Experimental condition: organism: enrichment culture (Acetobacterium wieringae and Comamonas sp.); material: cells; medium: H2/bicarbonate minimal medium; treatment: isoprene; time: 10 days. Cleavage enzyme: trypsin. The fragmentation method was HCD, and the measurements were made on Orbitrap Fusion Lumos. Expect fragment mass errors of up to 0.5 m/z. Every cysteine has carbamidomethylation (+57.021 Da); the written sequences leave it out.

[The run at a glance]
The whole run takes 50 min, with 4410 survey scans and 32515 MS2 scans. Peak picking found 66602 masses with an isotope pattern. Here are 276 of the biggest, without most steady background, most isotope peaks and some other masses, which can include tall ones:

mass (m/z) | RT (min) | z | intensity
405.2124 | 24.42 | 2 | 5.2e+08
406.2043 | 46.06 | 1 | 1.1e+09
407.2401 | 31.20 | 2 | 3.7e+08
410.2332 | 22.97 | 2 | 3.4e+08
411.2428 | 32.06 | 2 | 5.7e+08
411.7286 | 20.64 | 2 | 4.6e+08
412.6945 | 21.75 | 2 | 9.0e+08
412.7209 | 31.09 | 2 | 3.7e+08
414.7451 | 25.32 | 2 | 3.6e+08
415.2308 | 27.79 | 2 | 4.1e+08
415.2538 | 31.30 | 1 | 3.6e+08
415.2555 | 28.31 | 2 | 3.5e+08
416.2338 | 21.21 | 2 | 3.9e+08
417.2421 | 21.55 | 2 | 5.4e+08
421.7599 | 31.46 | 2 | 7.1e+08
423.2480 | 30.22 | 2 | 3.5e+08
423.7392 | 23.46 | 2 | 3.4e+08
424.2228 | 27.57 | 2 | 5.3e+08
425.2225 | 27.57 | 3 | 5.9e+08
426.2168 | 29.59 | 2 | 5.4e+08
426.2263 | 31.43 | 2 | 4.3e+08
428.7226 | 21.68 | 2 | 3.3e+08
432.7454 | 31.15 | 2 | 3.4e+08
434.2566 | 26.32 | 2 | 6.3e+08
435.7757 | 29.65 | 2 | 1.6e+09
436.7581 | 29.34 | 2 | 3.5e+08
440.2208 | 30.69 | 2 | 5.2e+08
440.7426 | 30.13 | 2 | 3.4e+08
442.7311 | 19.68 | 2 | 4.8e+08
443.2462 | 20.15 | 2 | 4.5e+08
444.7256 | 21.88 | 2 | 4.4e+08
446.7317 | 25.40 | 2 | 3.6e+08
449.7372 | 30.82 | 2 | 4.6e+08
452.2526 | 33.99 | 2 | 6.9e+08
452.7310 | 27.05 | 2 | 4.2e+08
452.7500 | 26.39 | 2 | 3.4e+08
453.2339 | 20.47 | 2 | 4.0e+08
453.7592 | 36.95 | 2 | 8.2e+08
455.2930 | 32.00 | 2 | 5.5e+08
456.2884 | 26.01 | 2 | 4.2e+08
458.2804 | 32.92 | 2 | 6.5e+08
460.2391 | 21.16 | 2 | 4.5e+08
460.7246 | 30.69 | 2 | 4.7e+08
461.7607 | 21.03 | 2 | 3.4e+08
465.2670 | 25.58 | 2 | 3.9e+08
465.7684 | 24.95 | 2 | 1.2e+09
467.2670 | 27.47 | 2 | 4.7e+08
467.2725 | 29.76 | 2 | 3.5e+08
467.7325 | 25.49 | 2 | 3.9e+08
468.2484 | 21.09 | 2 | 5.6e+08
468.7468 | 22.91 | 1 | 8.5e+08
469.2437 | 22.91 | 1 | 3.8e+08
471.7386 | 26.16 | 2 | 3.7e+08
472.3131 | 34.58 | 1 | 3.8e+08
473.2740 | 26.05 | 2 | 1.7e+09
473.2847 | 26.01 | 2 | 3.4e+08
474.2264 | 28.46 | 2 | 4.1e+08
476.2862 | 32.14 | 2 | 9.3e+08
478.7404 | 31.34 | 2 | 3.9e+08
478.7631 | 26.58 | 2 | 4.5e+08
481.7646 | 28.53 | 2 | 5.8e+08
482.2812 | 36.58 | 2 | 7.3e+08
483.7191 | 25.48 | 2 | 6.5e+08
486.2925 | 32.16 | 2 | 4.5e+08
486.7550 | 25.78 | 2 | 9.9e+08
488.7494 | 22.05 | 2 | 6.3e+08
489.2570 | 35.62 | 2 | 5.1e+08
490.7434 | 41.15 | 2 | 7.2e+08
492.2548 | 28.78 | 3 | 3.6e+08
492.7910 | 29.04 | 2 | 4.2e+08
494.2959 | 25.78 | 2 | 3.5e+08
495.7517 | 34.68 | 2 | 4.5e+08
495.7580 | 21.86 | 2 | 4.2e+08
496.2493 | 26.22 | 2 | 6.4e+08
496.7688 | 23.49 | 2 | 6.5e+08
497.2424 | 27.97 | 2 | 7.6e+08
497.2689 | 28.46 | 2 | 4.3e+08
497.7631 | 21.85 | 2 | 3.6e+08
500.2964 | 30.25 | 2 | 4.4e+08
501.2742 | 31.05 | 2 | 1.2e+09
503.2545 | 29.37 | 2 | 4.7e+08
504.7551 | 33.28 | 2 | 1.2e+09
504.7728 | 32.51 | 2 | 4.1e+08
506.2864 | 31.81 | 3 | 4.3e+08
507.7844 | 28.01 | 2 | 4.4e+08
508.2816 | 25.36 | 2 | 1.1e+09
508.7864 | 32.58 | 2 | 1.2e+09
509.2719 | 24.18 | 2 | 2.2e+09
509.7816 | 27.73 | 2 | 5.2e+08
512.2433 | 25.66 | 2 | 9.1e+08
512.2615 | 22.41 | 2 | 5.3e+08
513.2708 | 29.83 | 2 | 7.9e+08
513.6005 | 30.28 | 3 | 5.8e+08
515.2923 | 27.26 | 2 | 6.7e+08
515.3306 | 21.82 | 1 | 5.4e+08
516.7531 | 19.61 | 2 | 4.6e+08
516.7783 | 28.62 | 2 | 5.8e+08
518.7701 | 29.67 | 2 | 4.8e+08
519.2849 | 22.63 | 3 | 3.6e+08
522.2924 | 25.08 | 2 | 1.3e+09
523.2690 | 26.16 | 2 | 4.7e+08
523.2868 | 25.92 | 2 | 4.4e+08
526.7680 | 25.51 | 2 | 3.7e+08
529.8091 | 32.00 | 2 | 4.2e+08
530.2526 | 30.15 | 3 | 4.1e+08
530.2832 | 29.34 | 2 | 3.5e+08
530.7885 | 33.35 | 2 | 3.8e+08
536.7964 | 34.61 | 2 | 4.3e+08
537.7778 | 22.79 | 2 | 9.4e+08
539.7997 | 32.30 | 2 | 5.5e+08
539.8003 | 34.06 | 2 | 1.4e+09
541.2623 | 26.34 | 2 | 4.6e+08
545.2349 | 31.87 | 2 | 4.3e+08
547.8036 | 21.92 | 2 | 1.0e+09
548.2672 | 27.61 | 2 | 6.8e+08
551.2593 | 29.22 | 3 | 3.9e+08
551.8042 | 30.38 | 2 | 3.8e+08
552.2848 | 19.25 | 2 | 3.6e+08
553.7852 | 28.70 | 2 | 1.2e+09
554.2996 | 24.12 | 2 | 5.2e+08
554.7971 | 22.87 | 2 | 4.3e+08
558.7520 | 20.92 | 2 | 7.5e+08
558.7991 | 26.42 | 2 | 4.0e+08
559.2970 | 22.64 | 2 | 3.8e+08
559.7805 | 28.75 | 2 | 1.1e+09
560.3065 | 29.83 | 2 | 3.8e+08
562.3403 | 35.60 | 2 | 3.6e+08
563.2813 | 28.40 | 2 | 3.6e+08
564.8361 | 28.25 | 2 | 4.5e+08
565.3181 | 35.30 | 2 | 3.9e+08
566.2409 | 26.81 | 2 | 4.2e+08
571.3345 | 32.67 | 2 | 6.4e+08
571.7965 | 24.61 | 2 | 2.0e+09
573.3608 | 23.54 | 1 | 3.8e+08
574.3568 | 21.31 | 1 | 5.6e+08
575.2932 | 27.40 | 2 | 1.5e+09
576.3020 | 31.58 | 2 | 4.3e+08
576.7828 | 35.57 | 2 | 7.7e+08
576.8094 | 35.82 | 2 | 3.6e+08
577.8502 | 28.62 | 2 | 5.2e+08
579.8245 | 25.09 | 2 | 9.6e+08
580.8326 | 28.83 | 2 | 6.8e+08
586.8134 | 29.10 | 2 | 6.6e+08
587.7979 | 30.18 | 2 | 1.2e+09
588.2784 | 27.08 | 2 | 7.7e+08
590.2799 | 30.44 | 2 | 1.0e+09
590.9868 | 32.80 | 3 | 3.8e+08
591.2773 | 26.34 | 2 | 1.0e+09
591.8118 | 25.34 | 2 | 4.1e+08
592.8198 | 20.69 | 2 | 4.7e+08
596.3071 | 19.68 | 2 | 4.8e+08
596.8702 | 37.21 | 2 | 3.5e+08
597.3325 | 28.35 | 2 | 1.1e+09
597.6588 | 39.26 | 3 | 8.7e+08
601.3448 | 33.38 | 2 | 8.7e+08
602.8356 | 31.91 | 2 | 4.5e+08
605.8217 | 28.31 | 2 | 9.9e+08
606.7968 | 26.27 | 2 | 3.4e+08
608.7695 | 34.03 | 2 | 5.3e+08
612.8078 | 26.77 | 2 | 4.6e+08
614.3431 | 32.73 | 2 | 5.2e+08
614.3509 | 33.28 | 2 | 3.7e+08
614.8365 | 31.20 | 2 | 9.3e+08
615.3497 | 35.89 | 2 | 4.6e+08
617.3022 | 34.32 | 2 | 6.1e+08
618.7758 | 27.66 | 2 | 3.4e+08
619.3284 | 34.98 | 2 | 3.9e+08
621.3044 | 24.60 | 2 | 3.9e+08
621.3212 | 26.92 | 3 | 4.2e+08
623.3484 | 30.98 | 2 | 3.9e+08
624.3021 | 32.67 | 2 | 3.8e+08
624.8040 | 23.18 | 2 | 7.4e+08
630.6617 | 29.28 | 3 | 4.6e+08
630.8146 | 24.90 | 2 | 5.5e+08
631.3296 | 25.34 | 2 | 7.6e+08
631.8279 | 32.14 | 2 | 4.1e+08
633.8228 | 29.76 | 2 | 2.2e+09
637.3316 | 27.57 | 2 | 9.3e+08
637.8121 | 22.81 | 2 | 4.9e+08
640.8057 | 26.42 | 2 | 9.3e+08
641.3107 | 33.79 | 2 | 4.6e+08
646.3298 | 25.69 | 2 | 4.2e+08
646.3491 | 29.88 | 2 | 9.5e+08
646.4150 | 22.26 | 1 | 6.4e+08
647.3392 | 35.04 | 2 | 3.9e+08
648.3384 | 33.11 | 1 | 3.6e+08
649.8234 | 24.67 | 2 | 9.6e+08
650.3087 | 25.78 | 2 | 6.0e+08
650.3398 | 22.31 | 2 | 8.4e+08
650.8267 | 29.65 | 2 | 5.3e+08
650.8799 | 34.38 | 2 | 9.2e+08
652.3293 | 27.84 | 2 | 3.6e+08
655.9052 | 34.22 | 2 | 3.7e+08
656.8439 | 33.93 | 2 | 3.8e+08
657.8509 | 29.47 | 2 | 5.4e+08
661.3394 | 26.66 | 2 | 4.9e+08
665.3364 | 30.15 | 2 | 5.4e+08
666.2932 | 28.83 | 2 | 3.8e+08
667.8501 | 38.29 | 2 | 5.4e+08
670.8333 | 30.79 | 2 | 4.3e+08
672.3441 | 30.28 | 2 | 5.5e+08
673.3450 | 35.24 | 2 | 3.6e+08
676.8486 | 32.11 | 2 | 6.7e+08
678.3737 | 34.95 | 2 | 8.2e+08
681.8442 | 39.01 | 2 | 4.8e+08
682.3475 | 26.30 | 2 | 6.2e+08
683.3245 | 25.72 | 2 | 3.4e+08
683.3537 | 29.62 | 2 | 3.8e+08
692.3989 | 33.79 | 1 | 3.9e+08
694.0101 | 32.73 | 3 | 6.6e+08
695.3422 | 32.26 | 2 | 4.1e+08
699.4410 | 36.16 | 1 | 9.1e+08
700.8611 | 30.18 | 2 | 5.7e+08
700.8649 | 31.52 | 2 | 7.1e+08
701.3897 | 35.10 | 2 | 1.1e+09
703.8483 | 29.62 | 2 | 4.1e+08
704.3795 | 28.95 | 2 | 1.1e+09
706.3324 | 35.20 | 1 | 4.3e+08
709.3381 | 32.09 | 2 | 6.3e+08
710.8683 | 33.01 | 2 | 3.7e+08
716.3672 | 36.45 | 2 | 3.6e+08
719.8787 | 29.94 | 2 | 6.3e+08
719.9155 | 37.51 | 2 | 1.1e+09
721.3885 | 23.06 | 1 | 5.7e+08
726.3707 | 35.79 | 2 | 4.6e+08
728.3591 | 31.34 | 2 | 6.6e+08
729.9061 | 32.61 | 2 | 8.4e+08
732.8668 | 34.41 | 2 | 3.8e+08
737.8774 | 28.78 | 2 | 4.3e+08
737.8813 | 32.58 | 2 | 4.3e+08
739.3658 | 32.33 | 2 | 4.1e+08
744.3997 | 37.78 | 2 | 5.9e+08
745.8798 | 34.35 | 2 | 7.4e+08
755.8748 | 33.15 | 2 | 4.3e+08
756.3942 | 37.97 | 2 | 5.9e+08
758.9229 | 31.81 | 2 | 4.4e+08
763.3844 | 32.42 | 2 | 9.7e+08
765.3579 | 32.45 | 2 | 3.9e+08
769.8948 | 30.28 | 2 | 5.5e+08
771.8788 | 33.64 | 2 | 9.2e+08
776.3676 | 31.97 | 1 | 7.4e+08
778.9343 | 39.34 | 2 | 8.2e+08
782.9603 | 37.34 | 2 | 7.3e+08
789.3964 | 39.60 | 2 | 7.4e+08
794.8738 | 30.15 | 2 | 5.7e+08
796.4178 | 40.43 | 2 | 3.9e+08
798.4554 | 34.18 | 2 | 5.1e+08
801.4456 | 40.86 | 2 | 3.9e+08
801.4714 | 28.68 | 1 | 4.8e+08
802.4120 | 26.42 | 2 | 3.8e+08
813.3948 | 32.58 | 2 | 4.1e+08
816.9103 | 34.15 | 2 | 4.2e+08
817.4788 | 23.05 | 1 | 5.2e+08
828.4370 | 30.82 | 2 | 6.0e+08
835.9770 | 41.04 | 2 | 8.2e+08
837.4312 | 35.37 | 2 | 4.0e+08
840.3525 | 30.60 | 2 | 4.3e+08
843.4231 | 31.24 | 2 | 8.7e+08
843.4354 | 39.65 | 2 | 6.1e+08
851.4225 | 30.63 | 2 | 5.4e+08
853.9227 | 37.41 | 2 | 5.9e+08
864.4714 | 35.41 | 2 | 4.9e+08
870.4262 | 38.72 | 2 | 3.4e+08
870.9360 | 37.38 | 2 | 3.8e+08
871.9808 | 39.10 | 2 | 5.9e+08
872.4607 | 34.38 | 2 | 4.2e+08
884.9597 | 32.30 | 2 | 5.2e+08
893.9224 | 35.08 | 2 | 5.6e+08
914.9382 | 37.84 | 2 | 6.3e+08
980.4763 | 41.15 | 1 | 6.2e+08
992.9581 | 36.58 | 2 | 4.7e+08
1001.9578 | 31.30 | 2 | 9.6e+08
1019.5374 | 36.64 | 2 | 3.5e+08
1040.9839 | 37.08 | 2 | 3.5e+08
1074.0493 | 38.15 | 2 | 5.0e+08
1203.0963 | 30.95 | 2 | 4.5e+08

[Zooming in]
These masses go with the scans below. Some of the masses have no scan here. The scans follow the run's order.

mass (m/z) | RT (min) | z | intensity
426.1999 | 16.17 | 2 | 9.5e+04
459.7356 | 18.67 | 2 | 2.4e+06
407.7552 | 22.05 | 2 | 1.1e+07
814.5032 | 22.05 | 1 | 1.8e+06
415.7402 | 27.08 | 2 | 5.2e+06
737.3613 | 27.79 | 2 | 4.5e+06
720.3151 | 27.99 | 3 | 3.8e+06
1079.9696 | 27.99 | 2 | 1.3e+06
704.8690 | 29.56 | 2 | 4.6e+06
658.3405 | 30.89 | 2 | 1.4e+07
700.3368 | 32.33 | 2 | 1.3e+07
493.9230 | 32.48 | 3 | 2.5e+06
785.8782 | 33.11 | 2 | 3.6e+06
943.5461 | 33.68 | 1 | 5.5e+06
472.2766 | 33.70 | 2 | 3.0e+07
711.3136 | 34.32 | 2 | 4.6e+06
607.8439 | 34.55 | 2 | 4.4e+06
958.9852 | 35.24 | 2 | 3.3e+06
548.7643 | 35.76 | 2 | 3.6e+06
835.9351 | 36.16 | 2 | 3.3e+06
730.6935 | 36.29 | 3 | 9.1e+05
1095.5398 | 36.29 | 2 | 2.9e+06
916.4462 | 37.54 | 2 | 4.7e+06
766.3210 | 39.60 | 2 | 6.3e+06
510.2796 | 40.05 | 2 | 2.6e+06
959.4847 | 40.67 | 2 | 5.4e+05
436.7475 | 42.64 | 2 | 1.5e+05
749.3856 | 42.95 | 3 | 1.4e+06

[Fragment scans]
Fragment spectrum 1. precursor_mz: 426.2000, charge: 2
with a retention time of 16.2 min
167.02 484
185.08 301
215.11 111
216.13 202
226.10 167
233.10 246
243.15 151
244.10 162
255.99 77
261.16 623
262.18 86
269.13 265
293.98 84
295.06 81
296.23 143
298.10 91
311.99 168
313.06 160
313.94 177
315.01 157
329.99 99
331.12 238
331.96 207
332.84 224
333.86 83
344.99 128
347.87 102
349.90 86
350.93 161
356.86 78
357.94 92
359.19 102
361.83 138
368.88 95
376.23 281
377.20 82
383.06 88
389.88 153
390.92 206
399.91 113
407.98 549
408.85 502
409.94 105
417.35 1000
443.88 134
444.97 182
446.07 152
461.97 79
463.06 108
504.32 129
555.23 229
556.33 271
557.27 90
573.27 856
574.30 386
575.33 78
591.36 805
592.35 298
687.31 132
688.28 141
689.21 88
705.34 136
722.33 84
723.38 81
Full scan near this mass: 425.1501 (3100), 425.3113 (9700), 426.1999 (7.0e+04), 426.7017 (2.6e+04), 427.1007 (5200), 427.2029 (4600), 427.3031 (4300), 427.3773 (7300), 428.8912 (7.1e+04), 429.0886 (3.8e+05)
Best candidate: EMSKDNK
Match probability: 0.90
Marked peaks: y3+ 376.23 | y4+ 504.32 | y5+ 591.36 | y6+ 722.33 | y6++ 361.83 | b6+ 705.34 | y3-NH3+ 359.19 | b5-H2O+ 573.27 | b6-H2O+ 687.31 | b6-NH3+ 688.28 | a2+ 233.10 | b2-H2O+ or y2-H2O+ 243.15 | y2+ or b2+ 261.16 | y5++ or b5++ 296.23 | precursor-H2O++ 417.35 | y3+ isotope 377.20 | b5-H2O+ isotope 574.30 | y5+ isotope 592.35

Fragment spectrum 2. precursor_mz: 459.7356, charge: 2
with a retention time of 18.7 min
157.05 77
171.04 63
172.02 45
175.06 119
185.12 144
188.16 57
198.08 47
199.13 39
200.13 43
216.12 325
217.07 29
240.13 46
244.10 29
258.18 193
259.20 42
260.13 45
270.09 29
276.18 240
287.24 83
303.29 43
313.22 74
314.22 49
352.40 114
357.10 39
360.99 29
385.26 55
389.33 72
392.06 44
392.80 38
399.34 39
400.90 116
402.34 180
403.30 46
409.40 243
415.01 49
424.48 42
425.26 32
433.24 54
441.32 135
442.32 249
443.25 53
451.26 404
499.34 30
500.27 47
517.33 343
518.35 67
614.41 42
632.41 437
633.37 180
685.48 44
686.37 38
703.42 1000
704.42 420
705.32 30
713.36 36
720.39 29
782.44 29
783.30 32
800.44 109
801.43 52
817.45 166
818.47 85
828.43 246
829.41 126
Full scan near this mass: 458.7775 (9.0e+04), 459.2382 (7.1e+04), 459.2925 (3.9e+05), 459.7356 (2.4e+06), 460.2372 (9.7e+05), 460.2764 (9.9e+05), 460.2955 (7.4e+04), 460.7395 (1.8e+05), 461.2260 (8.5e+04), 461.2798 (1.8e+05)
Best candidate: TNADDVKR
Match probability: 0.99
Marked peaks: y1+ 175.06 | y2+ 303.29 | y3+ 402.34 | y4+ 517.33 | y5+ 632.41 | y6+ 703.42 | y6++ 352.40 | y7+ 817.45 | y7++ 409.40 | b2+ 216.12 | b3+ 287.24 | y5-H2O+ 614.41 | y6-H2O+ 685.48 | y7-NH3+ 800.44 | b2-H2O+ 198.08 | b3-NH3+ 270.09 | a2+ 188.16 | y3+ isotope 403.30 | y4+ isotope 518.35 | y5+ isotope 633.37 | y6+ isotope 704.42 | y7-NH3+ isotope 801.43 | y7+ isotope 818.47

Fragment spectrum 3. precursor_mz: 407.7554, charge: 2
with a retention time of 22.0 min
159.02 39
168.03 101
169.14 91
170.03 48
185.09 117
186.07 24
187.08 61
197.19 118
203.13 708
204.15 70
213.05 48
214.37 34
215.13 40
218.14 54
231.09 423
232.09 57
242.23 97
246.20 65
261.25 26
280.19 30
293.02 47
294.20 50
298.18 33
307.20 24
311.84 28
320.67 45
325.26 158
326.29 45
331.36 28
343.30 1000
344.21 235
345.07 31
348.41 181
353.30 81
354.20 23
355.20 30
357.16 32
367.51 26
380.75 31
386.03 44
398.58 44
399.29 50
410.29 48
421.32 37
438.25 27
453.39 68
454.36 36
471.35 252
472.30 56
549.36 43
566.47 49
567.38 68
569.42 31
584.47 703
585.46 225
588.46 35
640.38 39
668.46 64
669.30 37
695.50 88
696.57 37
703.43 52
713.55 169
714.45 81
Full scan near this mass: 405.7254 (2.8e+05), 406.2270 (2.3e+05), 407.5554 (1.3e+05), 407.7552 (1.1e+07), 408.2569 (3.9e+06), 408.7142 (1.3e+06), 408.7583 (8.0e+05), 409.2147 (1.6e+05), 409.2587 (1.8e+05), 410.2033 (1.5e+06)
Best candidate: TELKPVK
Match probability: 0.99
Marked peaks: y2+ 246.20 | y3+ 343.30 | y4+ 471.35 | y5+ 584.47 | y6+ 713.55 | b2+ 231.09 | b3+ 344.21 | b5+ 569.42 | b6+ 668.46 | y3-H2O+ 325.26 | y6-H2O+ 695.50 | y6-H2O++ 348.41 | b2-H2O+ 213.05 | a2+ 203.13 | y5+ isotope 585.46 | b6+ isotope 669.30 | y6+ isotope 714.45

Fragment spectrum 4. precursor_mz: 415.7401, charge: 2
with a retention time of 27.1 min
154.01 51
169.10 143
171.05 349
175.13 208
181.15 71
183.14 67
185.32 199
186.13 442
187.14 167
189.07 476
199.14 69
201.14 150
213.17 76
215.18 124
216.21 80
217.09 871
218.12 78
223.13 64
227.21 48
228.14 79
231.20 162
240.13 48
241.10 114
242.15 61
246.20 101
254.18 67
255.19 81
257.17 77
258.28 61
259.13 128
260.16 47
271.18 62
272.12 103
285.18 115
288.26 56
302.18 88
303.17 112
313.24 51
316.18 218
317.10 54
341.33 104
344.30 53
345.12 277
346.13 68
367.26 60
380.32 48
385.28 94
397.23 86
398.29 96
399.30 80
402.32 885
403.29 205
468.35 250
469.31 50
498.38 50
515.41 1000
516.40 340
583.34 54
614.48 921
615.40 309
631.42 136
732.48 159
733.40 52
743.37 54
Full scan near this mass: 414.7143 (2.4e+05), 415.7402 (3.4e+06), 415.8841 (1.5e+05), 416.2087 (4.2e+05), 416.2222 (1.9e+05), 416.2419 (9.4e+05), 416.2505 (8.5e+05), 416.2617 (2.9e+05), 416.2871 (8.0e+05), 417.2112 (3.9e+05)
Best candidate: SEVLGAVR
Match probability: 0.99
Marked peaks: y1+ 175.13 | y3+ 345.12 | y4+ 402.32 | y5+ 515.41 | y6+ 614.48 | y7+ 743.37 | b2+ 217.09 | b3+ 316.18 | y2-NH3+ 257.17 | y4-NH3+ 385.28 | y5-NH3+ 498.38 | b2-H2O+ 199.14 | b5-H2O+ 468.35 | a2+ 189.07 | a3+ 288.26 | y4+ isotope 403.29 | b5-H2O+ isotope 469.31 | y5+ isotope 516.40 | y6+ isotope 615.40

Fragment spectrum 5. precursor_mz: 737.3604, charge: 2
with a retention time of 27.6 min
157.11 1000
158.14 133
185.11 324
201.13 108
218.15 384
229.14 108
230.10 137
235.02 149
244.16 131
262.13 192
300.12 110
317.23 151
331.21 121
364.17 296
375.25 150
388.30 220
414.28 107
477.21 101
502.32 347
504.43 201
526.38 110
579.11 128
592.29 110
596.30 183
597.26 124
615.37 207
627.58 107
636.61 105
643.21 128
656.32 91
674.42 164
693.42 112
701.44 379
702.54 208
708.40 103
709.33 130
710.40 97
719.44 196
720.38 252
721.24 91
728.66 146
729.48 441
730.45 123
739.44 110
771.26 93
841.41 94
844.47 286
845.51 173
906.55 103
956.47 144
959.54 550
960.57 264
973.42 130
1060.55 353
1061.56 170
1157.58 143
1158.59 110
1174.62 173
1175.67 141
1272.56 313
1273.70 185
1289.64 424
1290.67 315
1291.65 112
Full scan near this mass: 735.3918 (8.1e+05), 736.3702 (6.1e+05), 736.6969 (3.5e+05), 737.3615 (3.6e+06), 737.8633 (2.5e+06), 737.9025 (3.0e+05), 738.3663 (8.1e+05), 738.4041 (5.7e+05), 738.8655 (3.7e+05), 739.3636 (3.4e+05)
Best candidate: AIDNTDDNLNAVAK
Match probability: 0.99
Marked peaks: y2+ 218.15 | y3+ 317.23 | y4+ 388.30 | y5+ 502.32 | y6+ 615.37 | y7+ 729.48 | y8+ 844.47 | y9+ 959.54 | y10+ 1060.55 | y11+ 1174.62 | y12+ 1289.64 | b2+ 185.11 | b3+ 300.12 | b4+ 414.28 | b11+ 1157.58 | y2-NH3+ 201.13 | y12-NH3+ 1272.56 | b8-H2O+ 841.41 | a2+ 157.11 | precursor-H2O++ 728.66 | y7+ isotope 730.45 | y8+ isotope 845.51 | y9+ isotope 960.57 | y10+ isotope 1061.56 | b11+ isotope 1158.59 | y11+ isotope 1175.67 | y12-NH3+ isotope 1273.70 | y12+ isotope 1290.67

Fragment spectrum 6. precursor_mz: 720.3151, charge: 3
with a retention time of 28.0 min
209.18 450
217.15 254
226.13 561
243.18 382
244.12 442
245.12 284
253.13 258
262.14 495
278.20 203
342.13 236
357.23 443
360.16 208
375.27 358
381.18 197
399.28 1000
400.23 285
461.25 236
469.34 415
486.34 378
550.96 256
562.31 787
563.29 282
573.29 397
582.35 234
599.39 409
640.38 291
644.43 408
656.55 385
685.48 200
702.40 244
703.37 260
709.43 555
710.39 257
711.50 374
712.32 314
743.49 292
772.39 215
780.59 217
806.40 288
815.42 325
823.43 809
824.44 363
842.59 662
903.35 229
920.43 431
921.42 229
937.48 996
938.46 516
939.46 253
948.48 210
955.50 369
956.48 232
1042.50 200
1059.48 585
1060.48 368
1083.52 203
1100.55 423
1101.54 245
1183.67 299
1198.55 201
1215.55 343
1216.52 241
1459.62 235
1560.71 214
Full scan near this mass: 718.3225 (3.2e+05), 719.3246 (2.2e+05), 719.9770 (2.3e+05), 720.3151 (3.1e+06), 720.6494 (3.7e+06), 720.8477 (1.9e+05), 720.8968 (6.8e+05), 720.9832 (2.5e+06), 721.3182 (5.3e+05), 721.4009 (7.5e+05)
Best candidate: NKNELTDEDYNNFYHDK
Match probability: 0.99
Marked peaks: y2+ 262.14 | y3+ 399.28 | y4+ 562.31 | y5+ 709.43 | y6+ 823.43 | y7+ 937.48 | y8+ 1100.55 | y8++ 550.96 | y9+ 1215.55 | y11+ 1459.62 | y12+ 1560.71 | b2+ 243.18 | b3+ 357.23 | b4+ 486.34 | b5+ 599.39 | b7+ 815.42 | b9+ 1059.48 | y3-H2O+ 381.18 | y6-NH3+ 806.40 | y7-NH3+ 920.43 | y8-NH3+ 1083.52 | y9-NH3+ 1198.55 | b2-NH3+ 226.13 | b5-NH3+ 582.35 | b9-NH3+ 1042.50 | y7++ or b4-NH3+ 469.34 | y3+ isotope 400.23 | y4+ isotope 563.29 | y5+ isotope 710.39 | y6+ isotope 824.44 | y7-NH3+ isotope 921.42 | y7+ isotope 938.46 | b9+ isotope 1060.48 | y8+ isotope 1101.54 | y9+ isotope 1216.52

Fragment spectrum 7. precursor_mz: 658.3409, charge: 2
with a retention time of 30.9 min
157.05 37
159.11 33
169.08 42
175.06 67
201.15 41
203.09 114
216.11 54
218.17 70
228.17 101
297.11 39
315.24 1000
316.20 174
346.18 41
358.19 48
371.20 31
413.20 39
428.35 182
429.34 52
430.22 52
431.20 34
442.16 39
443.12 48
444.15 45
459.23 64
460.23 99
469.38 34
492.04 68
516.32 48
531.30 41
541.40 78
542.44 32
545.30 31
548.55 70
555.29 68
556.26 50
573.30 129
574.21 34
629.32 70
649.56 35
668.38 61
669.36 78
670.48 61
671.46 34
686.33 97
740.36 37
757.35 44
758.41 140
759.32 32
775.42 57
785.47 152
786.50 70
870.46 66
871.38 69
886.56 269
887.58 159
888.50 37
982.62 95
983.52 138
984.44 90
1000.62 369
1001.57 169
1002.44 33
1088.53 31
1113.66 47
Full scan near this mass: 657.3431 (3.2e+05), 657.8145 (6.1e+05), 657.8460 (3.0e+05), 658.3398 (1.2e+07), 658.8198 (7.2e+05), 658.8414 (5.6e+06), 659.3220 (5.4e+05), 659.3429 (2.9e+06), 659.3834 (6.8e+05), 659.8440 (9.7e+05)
Best candidate: SDINTDEIIPAK
Match probability: 0.99
Marked peaks: y2+ 218.17 | y3+ 315.24 | y4+ 428.35 | y5+ 541.40 | y7+ 785.47 | y8+ 886.56 | y9+ 1000.62 | y10+ 1113.66 | b2+ 203.09 | b3+ 316.20 | b4+ 430.22 | b5+ 531.30 | b7+ 775.42 | y2-NH3+ 201.15 | y9-H2O+ 982.62 | b4-NH3+ 413.20 | b6-NH3+ 629.32 | b7-H2O+ 757.35 | b7-NH3+ 758.41 | b8-H2O+ 870.46 | b8-NH3+ 871.38 | a2+ 175.06 | b9-H2O+ or y9-NH3+ 983.52 | y4+ isotope 429.34 | y5+ isotope 542.44 | b7-NH3+ isotope 759.32 | y7+ isotope 786.50 | y8+ isotope 887.58

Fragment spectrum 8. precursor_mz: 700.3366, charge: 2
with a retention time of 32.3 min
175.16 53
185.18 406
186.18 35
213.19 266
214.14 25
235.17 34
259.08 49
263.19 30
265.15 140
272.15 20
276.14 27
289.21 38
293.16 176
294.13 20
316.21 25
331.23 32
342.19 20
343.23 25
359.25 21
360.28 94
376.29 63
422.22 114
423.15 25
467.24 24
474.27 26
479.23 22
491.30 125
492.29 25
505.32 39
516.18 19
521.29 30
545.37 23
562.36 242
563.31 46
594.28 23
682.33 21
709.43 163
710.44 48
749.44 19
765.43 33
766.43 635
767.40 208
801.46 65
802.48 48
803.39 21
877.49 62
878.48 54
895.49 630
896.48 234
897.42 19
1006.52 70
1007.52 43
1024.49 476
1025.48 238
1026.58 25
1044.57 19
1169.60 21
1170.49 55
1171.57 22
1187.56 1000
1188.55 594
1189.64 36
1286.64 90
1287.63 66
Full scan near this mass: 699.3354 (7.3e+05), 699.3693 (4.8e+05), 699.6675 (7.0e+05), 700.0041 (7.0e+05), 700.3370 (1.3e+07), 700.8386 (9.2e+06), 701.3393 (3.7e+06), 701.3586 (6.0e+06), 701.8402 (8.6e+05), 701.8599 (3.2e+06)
Best candidate: IVYEEGFAMANR
Match probability: 0.99
Marked peaks: y1+ 175.16 | y2+ 289.21 | y3+ 360.28 | y4+ 491.30 | y5+ 562.36 | y6+ 709.43 | y7+ 766.43 | y8+ 895.49 | y9+ 1024.49 | y10+ 1187.56 | y10++ 594.28 | y11+ 1286.64 | b2+ 213.19 | b3+ 376.29 | b4+ 505.32 | y2-NH3+ 272.15 | y3-H2O+ 342.19 | y3-NH3+ 343.23 | y4-NH3+ 474.27 | y5-NH3+ 545.37 | y7-NH3+ 749.44 | y8-H2O+ 877.49 | y9-H2O+ 1006.52 | y10-H2O+ 1169.60 | y10-NH3+ 1170.49 | b3-NH3+ 359.25 | a2+ 185.18 | y4+ isotope 492.29 | y5+ isotope 563.31 | y6+ isotope 710.44 | y7+ isotope 767.40 | y8+ isotope 896.48 | y9+ isotope 1025.48 | y10-NH3+ isotope 1171.57 | y10+ isotope 1188.55 | y11+ isotope 1287.63

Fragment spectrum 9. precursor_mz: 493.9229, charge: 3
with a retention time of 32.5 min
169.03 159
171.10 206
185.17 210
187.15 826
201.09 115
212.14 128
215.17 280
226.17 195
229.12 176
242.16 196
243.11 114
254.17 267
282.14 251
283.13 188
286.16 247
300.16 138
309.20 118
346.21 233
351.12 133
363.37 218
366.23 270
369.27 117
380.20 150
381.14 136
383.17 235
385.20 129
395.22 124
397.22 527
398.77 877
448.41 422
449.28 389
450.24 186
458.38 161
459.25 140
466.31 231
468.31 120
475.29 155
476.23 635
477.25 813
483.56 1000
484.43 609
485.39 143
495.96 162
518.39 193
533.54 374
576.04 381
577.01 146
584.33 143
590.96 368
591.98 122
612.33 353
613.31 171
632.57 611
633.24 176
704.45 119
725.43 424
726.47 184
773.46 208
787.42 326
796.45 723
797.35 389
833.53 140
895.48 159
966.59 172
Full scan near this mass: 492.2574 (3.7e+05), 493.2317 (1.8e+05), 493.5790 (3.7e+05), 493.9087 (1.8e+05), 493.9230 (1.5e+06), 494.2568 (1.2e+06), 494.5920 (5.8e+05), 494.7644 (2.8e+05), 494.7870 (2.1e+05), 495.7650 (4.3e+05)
Best candidate: EGIDVAVALEHGNR
Match probability: 0.99
Marked peaks: y3+ 346.21 | y4++ 242.16 | y5+ 612.33 | y6+ 725.43 | y6++ 363.37 | y7+ 796.45 | y7++ 398.77 | y8+ 895.48 | y8++ 448.41 | y9+ 966.59 | y9++ 483.56 | y10++ 533.54 | y11++ 590.96 | b2+ 187.15 | b3+ 300.16 | y4-NH3+ 466.31 | b4-H2O+ 397.22 | b8-H2O++ 369.27 | y5+ isotope 613.31 | y6+ isotope 726.47 | y7+ isotope 797.35

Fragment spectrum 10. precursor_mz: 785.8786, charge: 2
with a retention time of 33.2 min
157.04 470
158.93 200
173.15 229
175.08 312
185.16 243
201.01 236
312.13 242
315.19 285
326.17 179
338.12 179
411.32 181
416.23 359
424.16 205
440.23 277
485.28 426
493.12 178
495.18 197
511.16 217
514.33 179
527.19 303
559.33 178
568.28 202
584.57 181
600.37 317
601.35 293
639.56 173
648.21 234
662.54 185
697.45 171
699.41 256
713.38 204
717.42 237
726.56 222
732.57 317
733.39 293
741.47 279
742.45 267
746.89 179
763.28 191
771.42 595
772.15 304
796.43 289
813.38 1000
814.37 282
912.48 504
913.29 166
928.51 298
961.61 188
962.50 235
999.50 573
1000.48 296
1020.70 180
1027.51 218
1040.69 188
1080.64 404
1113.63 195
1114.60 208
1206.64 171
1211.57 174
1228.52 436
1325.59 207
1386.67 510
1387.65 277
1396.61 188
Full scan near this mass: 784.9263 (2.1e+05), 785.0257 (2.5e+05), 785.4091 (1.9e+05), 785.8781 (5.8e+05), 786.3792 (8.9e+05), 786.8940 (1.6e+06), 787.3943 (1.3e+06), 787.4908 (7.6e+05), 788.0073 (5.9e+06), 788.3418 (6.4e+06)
Best candidate: ALGTDNSVNVDFYR
Match probability: 0.99
Marked peaks: y1+ 175.08 | y2+ 338.12 | y3+ 485.28 | y4+ 600.37 | y5+ 699.41 | y6+ 813.38 | y7+ 912.48 | y8+ 999.50 | y9+ 1113.63 | y10+ 1228.52 | y12+ 1386.67 | b2+ 185.16 | b13+ 1396.61 | y6-NH3+ 796.43 | y10-NH3+ 1211.57 | b5-H2O+ 440.23 | a4+ 315.19 | a2+ or y1-H2O+ 157.04 | y13-H2O++ or b8-NH3+ 741.47 | y6+ isotope 814.37 | y7+ isotope 913.29 | y8+ isotope 1000.48 | y12+ isotope 1387.65

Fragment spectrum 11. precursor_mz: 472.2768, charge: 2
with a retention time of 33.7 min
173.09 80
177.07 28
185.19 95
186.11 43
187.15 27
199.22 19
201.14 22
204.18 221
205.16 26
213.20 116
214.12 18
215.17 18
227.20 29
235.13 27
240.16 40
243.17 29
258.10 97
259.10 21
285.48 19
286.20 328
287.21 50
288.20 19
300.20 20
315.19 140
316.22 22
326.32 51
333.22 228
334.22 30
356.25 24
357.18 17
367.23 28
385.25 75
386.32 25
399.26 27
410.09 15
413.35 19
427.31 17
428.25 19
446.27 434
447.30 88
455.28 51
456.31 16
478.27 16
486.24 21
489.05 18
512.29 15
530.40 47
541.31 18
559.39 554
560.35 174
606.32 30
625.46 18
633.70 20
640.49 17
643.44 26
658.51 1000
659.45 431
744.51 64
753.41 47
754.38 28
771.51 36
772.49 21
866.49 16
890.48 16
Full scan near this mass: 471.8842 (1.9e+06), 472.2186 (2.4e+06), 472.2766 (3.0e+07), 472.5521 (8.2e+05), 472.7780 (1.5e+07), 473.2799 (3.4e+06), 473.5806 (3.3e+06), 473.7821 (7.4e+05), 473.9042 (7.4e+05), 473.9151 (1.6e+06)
Best candidate: DGIVILEGK
Match probability: 0.99
Marked peaks: y2+ 204.18 | y3+ 333.22 | y4+ 446.27 | y5+ 559.39 | y6+ 658.51 | y7+ 771.51 | b2+ 173.09 | b3+ 286.20 | b4+ 385.25 | y3-H2O+ 315.19 | b4-H2O+ 367.23 | a3+ 258.10 | y4+ isotope 447.30 | y5+ isotope 560.35 | y6+ isotope 659.45 | y7+ isotope 772.49

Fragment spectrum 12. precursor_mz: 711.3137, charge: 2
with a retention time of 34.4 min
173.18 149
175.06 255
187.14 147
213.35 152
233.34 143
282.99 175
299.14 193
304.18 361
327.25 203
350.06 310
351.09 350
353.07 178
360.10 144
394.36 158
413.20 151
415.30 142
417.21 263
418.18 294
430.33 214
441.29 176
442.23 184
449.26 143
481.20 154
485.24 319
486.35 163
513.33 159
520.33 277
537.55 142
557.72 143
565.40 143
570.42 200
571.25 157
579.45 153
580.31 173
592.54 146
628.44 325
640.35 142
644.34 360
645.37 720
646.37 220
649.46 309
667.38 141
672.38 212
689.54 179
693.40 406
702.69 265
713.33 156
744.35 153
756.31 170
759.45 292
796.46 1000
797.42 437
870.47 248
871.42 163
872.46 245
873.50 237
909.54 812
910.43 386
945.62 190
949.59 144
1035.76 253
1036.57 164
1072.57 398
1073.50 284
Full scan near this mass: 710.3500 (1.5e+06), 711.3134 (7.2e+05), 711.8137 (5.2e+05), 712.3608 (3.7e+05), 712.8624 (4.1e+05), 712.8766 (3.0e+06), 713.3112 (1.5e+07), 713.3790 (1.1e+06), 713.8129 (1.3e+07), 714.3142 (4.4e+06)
Best candidate: ADYYIFETDER
Match probability: 0.99
Marked peaks: y1+ 175.06 | y2+ 304.18 | y4+ 520.33 | y5+ 649.46 | y6+ 796.46 | y7+ 909.54 | y8+ 1072.57 | b2+ 187.14 | b4+ 513.33 | a4+ 485.24 | y6+ isotope 797.42 | y7+ isotope 910.43 | y8+ isotope 1073.50

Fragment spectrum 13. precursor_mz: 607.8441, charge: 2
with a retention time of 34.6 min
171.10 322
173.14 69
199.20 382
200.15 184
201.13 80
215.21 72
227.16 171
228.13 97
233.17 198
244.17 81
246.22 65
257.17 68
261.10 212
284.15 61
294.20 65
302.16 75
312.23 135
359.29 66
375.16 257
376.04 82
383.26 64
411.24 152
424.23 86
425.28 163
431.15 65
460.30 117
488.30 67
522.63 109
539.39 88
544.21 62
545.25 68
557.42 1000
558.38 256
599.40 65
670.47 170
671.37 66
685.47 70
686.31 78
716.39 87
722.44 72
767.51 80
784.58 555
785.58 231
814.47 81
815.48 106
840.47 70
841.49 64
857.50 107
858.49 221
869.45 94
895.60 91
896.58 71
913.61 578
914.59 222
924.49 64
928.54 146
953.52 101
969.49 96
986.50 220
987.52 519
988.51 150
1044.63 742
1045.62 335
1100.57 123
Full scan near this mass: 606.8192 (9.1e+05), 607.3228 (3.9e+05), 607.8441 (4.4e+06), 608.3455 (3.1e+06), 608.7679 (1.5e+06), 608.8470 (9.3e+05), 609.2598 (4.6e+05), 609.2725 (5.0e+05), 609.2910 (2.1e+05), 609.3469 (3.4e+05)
Best candidate: AVMENIPTLVK
Match probability: 0.99
Marked peaks: y2+ 246.22 | y3+ 359.29 | y4+ 460.30 | y5+ 557.42 | y6+ 670.47 | y7+ 784.58 | y8+ 913.61 | y9+ 1044.63 | b2+ 171.10 | b3+ 302.16 | b4+ 431.15 | b5+ 545.25 | b9+ 969.49 | y5-H2O+ 539.39 | y7-NH3+ 767.51 | y8-H2O+ 895.60 | b3-H2O+ 284.15 | y5+ isotope 558.38 | y6+ isotope 671.37 | y7+ isotope 785.58 | y8+ isotope 914.59 | y9+ isotope 1045.62

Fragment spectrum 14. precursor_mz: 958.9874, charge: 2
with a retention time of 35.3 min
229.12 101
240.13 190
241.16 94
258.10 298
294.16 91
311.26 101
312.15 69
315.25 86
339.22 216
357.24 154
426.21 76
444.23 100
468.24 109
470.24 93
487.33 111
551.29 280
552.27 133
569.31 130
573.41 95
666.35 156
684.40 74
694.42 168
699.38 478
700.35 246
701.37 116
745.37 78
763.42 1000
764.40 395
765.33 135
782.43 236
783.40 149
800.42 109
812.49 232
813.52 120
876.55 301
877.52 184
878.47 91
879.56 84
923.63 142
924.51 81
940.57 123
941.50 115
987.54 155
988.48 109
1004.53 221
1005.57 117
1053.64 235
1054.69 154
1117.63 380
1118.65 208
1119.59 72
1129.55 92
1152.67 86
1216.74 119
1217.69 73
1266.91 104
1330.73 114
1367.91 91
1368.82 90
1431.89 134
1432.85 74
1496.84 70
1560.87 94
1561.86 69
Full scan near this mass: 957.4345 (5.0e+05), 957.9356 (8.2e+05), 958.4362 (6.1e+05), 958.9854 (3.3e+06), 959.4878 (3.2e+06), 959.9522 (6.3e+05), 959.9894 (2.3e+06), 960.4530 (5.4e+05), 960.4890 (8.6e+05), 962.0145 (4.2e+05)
Best candidate: EQVETNVLQLPDSGLM[+15.9949]K
Match probability: 0.99
Marked peaks: y2+ 294.16 | y5+ 551.29 | y6+ 666.35 | y7+ 763.42 | y8+ 876.55 | y9+ 1004.53 | y10+ 1117.63 | y11+ 1216.74 | y12+ 1330.73 | y13+ 1431.89 | y14+ 1560.87 | b2+ 258.10 | b3+ 357.24 | b6+ 701.37 | b7+ 800.42 | y7-H2O+ 745.37 | y9-NH3+ 987.54 | b2-H2O+ 240.13 | b3-H2O+ 339.22 | b4-H2O+ 468.24 | b5-H2O+ 569.31 | b6-NH3+ 684.40 | b7-H2O+ 782.43 | y5+ isotope 552.27 | y7+ isotope 764.40 | y8+ isotope 877.52 | y9-NH3+ isotope 988.48 | y9+ isotope 1005.57 | y10+ isotope 1118.65 | y11+ isotope 1217.69 | y13+ isotope 1432.85 | y14+ isotope 1561.86

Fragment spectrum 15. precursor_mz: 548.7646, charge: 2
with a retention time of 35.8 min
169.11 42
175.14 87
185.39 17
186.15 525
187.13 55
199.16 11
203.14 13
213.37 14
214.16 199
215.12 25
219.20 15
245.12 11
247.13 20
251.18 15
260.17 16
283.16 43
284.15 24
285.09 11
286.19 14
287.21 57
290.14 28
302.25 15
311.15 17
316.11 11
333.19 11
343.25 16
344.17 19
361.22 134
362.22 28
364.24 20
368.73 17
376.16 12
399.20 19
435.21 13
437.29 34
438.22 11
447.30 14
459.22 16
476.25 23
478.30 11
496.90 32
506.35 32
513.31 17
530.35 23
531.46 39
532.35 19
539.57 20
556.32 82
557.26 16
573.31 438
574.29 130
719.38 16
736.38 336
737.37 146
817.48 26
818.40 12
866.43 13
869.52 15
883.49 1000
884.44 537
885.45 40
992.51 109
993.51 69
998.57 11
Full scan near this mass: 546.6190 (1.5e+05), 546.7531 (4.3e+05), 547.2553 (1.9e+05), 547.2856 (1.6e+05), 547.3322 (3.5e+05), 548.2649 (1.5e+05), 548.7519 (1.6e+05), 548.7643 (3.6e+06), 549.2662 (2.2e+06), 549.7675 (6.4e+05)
Best candidate: NVFYPWDR
Match probability: 0.99
Marked peaks: y1+ 175.14 | y2+ 290.14 | y3+ 476.25 | y4+ 573.31 | y4++ 287.21 | y5+ 736.38 | y6+ 883.49 | b2+ 214.16 | b3+ 361.22 | y4-NH3+ 556.32 | b4-H2O+ 506.35 | a2+ 186.15 | b3+ isotope 362.22 | y4-NH3+ isotope 557.26 | y4+ isotope 574.29 | y5+ isotope 737.37 | y6+ isotope 884.44

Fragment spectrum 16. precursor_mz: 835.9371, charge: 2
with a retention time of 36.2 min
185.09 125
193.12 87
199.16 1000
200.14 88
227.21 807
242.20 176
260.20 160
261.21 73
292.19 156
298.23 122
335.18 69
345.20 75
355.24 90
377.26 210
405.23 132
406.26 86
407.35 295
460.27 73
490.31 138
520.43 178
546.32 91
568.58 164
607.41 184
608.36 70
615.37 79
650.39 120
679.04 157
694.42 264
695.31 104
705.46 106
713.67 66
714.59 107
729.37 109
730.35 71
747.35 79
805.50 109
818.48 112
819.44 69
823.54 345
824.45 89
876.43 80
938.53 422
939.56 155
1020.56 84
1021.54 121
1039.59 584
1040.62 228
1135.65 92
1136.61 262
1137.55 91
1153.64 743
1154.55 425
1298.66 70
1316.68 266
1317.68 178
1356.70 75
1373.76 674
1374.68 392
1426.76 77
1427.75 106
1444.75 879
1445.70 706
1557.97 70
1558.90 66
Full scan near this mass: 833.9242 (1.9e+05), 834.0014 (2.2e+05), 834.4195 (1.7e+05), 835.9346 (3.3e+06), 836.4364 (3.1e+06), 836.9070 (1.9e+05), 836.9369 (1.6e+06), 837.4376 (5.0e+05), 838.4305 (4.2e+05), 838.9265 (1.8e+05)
Best candidate: ILAGYNTDESSLFIK
Match probability: 0.99
Marked peaks: y2+ 260.20 | y3+ 407.35 | y4+ 520.43 | y5+ 607.41 | y6+ 694.42 | y7+ 823.54 | y8+ 938.53 | y9+ 1039.59 | y10+ 1153.64 | y11+ 1316.68 | y12+ 1373.76 | y13+ 1444.75 | y14+ 1557.97 | b2+ 227.21 | b3+ 298.23 | b4+ 355.24 | y2-H2O+ 242.20 | y7-H2O+ 805.50 | y9-H2O+ 1021.54 | y10-H2O+ 1135.65 | y10-NH3+ 1136.61 | y10-H2O++ 568.58 | y11-H2O+ 1298.66 | y12-NH3+ 1356.70 | y13-H2O+ 1426.76 | y13-NH3+ 1427.75 | b6-NH3+ 615.37 | a2+ 199.16 | a5+ 490.31 | a7+ 705.46 | y5+ isotope 608.36 | y6+ isotope 695.31 | y7+ isotope 824.45 | y8+ isotope 939.56 | y9+ isotope 1040.62 | y10-NH3+ isotope 1137.55 | y10+ isotope 1154.55 | y11+ isotope 1317.68 | y12+ isotope 1374.68 | y13+ isotope 1445.70 | y14+ isotope 1558.90

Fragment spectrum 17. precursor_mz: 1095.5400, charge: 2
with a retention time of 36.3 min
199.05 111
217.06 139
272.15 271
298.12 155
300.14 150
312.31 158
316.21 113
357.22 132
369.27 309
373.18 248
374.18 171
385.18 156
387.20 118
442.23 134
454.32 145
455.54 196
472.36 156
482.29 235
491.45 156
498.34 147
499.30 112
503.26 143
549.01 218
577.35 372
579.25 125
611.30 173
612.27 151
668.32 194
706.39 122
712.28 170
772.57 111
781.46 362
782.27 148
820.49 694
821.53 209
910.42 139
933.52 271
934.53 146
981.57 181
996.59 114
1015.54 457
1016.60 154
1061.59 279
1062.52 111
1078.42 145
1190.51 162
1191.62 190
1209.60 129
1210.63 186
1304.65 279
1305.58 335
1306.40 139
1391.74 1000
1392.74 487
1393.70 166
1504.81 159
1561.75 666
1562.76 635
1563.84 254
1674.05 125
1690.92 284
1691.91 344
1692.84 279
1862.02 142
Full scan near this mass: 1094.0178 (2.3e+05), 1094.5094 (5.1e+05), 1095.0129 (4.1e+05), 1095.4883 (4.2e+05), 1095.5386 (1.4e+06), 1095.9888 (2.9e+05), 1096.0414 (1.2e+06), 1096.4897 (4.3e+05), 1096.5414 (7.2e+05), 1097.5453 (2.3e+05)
Best candidate: ESIGLEGLSNEQINEGFTPR
Match probability: 0.99
Marked peaks: y2+ 272.15 | y3+ 373.18 | y5+ 577.35 | y6+ 706.39 | y7+ 820.49 | y8+ 933.52 | y9+ 1061.59 | y10+ 1190.51 | y11+ 1304.65 | y12+ 1391.74 | y13+ 1504.81 | y14+ 1561.75 | y15+ 1690.92 | b2+ 217.06 | b4+ 387.20 | y4-NH3+ 503.26 | y14-H2O++ 772.57 | b2-H2O+ 199.05 | b3-H2O+ 312.31 | b4-H2O+ 369.27 | b5-H2O+ 482.29 | b6-H2O+ 611.30 | b7-H2O+ 668.32 | a5+ 472.36 | b8-H2O+ or y14++ 781.46 | y7+ isotope 821.53 | y8+ isotope 934.53 | y9+ isotope 1062.52 | y12+ isotope 1392.74 | y14+ isotope 1562.76 | y15+ isotope 1691.91

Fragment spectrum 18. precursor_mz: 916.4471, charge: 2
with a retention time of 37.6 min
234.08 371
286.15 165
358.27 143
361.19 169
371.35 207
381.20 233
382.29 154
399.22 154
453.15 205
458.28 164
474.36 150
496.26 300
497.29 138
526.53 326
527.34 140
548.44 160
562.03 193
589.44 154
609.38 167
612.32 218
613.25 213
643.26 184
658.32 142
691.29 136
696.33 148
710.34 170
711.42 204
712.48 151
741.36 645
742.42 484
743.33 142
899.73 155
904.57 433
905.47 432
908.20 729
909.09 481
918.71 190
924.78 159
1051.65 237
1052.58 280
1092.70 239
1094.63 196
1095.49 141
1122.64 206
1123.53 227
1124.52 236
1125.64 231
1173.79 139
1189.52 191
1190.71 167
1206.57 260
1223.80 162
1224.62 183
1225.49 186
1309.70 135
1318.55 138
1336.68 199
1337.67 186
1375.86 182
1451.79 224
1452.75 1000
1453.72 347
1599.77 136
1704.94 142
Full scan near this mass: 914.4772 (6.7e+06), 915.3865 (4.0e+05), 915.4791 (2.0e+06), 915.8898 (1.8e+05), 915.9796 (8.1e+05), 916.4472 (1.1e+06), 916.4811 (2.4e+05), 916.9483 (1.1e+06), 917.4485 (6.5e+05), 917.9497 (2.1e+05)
Best candidate: RAETPADYFATLDFSK
Match probability: 0.99
Marked peaks: y2+ 234.08 | y3+ 381.20 | y4+ 496.26 | y6+ 710.34 | y10+ 1206.57 | b4+ 458.28 | b7+ 741.36 | b8+ 904.57 | b9+ 1051.65 | b9++ 526.53 | b10+ 1122.64 | b10++ 562.03 | b11++ 612.32 | b12+ 1336.68 | b13+ 1451.79 | y10-NH3+ 1189.52 | b12-H2O+ 1318.55 | y5+ or b6-NH3+ 609.38 | y10-NH3+ isotope 1190.71 | b12+ isotope 1337.67

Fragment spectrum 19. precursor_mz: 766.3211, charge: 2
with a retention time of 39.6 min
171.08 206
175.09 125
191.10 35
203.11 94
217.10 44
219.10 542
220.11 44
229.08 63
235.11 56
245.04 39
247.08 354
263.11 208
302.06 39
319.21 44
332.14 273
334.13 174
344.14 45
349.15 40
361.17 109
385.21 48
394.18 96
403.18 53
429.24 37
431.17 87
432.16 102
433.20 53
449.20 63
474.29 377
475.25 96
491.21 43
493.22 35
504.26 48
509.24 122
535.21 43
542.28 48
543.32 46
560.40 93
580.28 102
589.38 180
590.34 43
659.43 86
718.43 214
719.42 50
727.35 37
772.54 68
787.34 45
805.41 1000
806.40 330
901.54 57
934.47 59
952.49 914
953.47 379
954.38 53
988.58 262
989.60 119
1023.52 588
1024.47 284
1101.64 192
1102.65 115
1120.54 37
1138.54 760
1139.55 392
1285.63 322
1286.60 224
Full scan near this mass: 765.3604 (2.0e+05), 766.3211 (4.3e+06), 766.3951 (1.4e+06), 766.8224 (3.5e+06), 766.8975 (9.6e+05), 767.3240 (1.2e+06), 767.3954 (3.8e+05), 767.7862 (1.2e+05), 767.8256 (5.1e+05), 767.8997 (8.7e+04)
Best candidate: DMFDAFSEDLGER
Match probability: 0.99
Marked peaks: y1+ 175.09 | y3+ 361.17 | y4+ 474.29 | y5+ 589.38 | y6+ 718.43 | y7+ 805.41 | y7++ 403.18 | y8+ 952.49 | y9+ 1023.52 | y10+ 1138.54 | y11+ 1285.63 | b2+ 247.08 | b3+ 394.18 | b4+ 509.24 | b5+ 580.28 | b6+ 727.35 | y3-NH3+ 344.14 | y7-H2O+ 787.34 | y8-H2O+ 934.47 | y10-H2O+ 1120.54 | b2-H2O+ 229.08 | b4-H2O+ 491.21 | a2+ 219.10 | y4+ isotope 475.25 | y5+ isotope 590.34 | y6+ isotope 719.42 | y7+ isotope 806.40 | y8+ isotope 953.47 | y9+ isotope 1024.47 | y10+ isotope 1139.55 | y11+ isotope 1286.60

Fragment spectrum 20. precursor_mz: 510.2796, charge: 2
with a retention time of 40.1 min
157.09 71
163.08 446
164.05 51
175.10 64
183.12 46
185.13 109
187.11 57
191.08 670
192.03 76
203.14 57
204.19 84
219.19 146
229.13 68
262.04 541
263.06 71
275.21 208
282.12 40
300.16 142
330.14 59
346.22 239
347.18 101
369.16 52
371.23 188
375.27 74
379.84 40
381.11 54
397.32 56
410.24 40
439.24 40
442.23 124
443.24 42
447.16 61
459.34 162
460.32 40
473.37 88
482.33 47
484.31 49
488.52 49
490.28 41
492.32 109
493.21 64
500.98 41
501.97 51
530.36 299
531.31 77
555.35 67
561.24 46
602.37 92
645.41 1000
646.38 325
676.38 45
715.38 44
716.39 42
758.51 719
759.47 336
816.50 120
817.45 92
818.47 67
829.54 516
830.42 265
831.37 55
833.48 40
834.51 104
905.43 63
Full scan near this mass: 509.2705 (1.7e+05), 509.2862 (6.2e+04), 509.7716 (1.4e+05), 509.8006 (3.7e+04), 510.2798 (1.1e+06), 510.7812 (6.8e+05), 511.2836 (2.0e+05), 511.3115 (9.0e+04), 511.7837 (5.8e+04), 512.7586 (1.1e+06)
Best candidate: [+43.0058]-FAIDAIAAGK
Match probability: 0.80
Marked peaks: y2+ 204.19 | y3+ 275.21 | y4+ 346.22 | y5+ 459.34 | y6+ 530.36 | y7+ 645.41 | y8+ 758.51 | y8++ 379.84 | y9+ 829.54 | b1+ 191.08 | b2+ 262.04 | b3+ 375.27 | b4+ 490.28 | b5+ 561.24 | b8+ 816.50 | y2-NH3+ 187.11 | y5-NH3+ 442.23 | a1+ 163.08 | y5-NH3+ isotope 443.24 | y5+ isotope 460.32 | y6+ isotope 531.31 | y7+ isotope 646.38 | y8+ isotope 759.47 | y9+ isotope 830.42

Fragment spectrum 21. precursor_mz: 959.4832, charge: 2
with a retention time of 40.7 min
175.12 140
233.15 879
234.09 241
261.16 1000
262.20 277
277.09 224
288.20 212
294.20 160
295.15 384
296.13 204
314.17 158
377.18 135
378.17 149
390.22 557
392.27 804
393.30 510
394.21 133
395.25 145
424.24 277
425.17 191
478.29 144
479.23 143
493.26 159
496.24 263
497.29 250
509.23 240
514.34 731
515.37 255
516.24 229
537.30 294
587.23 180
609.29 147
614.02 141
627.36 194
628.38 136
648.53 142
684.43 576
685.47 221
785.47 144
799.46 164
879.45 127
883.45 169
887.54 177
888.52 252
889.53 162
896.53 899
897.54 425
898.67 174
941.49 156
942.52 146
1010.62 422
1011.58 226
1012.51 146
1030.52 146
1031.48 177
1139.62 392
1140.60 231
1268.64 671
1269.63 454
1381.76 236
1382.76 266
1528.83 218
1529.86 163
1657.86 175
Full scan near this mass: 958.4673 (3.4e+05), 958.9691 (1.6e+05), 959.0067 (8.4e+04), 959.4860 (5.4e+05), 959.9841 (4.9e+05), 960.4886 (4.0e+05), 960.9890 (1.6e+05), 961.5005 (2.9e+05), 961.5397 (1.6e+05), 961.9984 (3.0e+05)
Best candidate: IFEFIEENPDGLPEIR
Match probability: 0.99
Marked peaks: y1+ 175.12 | y2+ 288.20 | y4+ 514.34 | y5+ 627.36 | y6+ 684.43 | y7+ 799.46 | y8+ 896.53 | y9+ 1010.62 | y10+ 1139.62 | y11+ 1268.64 | y12+ 1381.76 | y13+ 1528.83 | y14+ 1657.86 | b2+ 261.16 | b3+ 390.22 | b4+ 537.30 | y4-H2O+ 496.24 | y8-NH3+ 879.45 | a2+ 233.15 | a4+ 509.23 | y4+ isotope 515.37 | y6+ isotope 685.47 | y8+ isotope 897.54 | y9+ isotope 1011.58 | y10+ isotope 1140.60 | y11+ isotope 1269.63 | y13+ isotope 1529.86

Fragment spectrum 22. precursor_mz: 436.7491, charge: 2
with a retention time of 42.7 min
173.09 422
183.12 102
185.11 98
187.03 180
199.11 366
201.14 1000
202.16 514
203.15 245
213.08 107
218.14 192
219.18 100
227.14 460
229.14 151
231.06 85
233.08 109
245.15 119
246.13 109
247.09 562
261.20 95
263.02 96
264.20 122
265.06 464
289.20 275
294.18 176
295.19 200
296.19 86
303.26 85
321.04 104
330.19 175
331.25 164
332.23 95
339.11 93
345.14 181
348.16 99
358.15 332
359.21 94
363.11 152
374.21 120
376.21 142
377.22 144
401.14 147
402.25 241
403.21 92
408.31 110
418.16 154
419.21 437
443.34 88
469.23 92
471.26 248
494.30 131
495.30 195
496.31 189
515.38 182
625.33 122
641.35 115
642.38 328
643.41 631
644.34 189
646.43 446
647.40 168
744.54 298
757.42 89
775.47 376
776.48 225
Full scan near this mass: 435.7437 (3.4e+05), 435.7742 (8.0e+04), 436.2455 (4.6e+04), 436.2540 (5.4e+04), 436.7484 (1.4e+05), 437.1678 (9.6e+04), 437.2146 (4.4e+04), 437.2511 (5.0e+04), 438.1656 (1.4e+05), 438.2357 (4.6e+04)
Best candidate: PEMLIAAK
Match probability: 0.99
Marked peaks: y2+ 218.14 | y3+ 289.20 | y4+ 402.25 | y5+ 515.38 | y6+ 646.43 | y7+ 775.47 | b2+ 227.14 | b3+ 358.15 | b4+ 471.26 | y7-H2O+ 757.42 | a2+ 199.11 | a3+ 330.19 | b3+ isotope 359.21 | y4+ isotope 403.21 | y6+ isotope 647.40 | y7+ isotope 776.48

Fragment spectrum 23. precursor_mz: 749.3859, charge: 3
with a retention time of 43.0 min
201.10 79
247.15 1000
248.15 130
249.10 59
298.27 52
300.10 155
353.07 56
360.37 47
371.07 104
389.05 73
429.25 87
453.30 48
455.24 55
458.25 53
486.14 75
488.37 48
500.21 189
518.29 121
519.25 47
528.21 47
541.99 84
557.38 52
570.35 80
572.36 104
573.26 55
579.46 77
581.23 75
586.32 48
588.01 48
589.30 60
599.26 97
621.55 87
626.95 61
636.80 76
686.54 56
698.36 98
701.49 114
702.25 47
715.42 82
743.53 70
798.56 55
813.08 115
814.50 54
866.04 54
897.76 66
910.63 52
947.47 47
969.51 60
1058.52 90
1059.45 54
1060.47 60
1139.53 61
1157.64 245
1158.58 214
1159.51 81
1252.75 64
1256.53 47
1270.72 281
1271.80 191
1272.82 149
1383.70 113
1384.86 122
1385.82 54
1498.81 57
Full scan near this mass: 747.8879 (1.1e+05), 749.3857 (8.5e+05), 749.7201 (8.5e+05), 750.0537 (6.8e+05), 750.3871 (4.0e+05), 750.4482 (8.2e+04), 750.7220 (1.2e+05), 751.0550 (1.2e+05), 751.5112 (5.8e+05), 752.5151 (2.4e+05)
Best candidate: no confident match

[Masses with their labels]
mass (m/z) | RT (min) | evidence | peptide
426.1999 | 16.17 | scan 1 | EMSKDNK
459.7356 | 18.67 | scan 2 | TNADDVKR
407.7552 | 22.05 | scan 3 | TELKPVK
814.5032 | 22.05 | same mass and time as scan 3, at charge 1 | TELKPVK
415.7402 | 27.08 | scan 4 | SEVLGAVR
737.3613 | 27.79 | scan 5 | AIDNTDDNLNAVAK
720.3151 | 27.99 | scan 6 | NKNELTDEDYNNFYHDK
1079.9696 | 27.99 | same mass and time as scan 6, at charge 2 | NKNELTDEDYNNFYHDK
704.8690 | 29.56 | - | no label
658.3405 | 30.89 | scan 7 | SDINTDEIIPAK
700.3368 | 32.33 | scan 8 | IVYEEGFAMANR
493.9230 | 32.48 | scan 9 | EGIDVAVALEHGNR
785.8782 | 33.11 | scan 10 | ALGTDNSVNVDFYR
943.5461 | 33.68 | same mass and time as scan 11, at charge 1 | DGIVILEGK
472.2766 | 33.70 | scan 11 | DGIVILEGK
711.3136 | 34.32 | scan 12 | ADYYIFETDER
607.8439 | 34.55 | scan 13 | AVMENIPTLVK
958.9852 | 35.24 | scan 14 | EQVETNVLQLPDSGLM[+15.9949]K
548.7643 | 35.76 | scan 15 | NVFYPWDR
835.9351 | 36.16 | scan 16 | ILAGYNTDESSLFIK
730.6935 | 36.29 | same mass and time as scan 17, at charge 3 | ESIGLEGLSNEQINEGFTPR
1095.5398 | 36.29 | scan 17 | ESIGLEGLSNEQINEGFTPR
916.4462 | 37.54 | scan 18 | RAETPADYFATLDFSK
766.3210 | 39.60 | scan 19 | DMFDAFSEDLGER
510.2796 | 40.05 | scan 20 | [+43.0058]-FAIDAIAAGK (uncertain)
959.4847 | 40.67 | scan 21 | IFEFIEENPDGLPEIR
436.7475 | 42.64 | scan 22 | PEMLIAAK
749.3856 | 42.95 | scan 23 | no label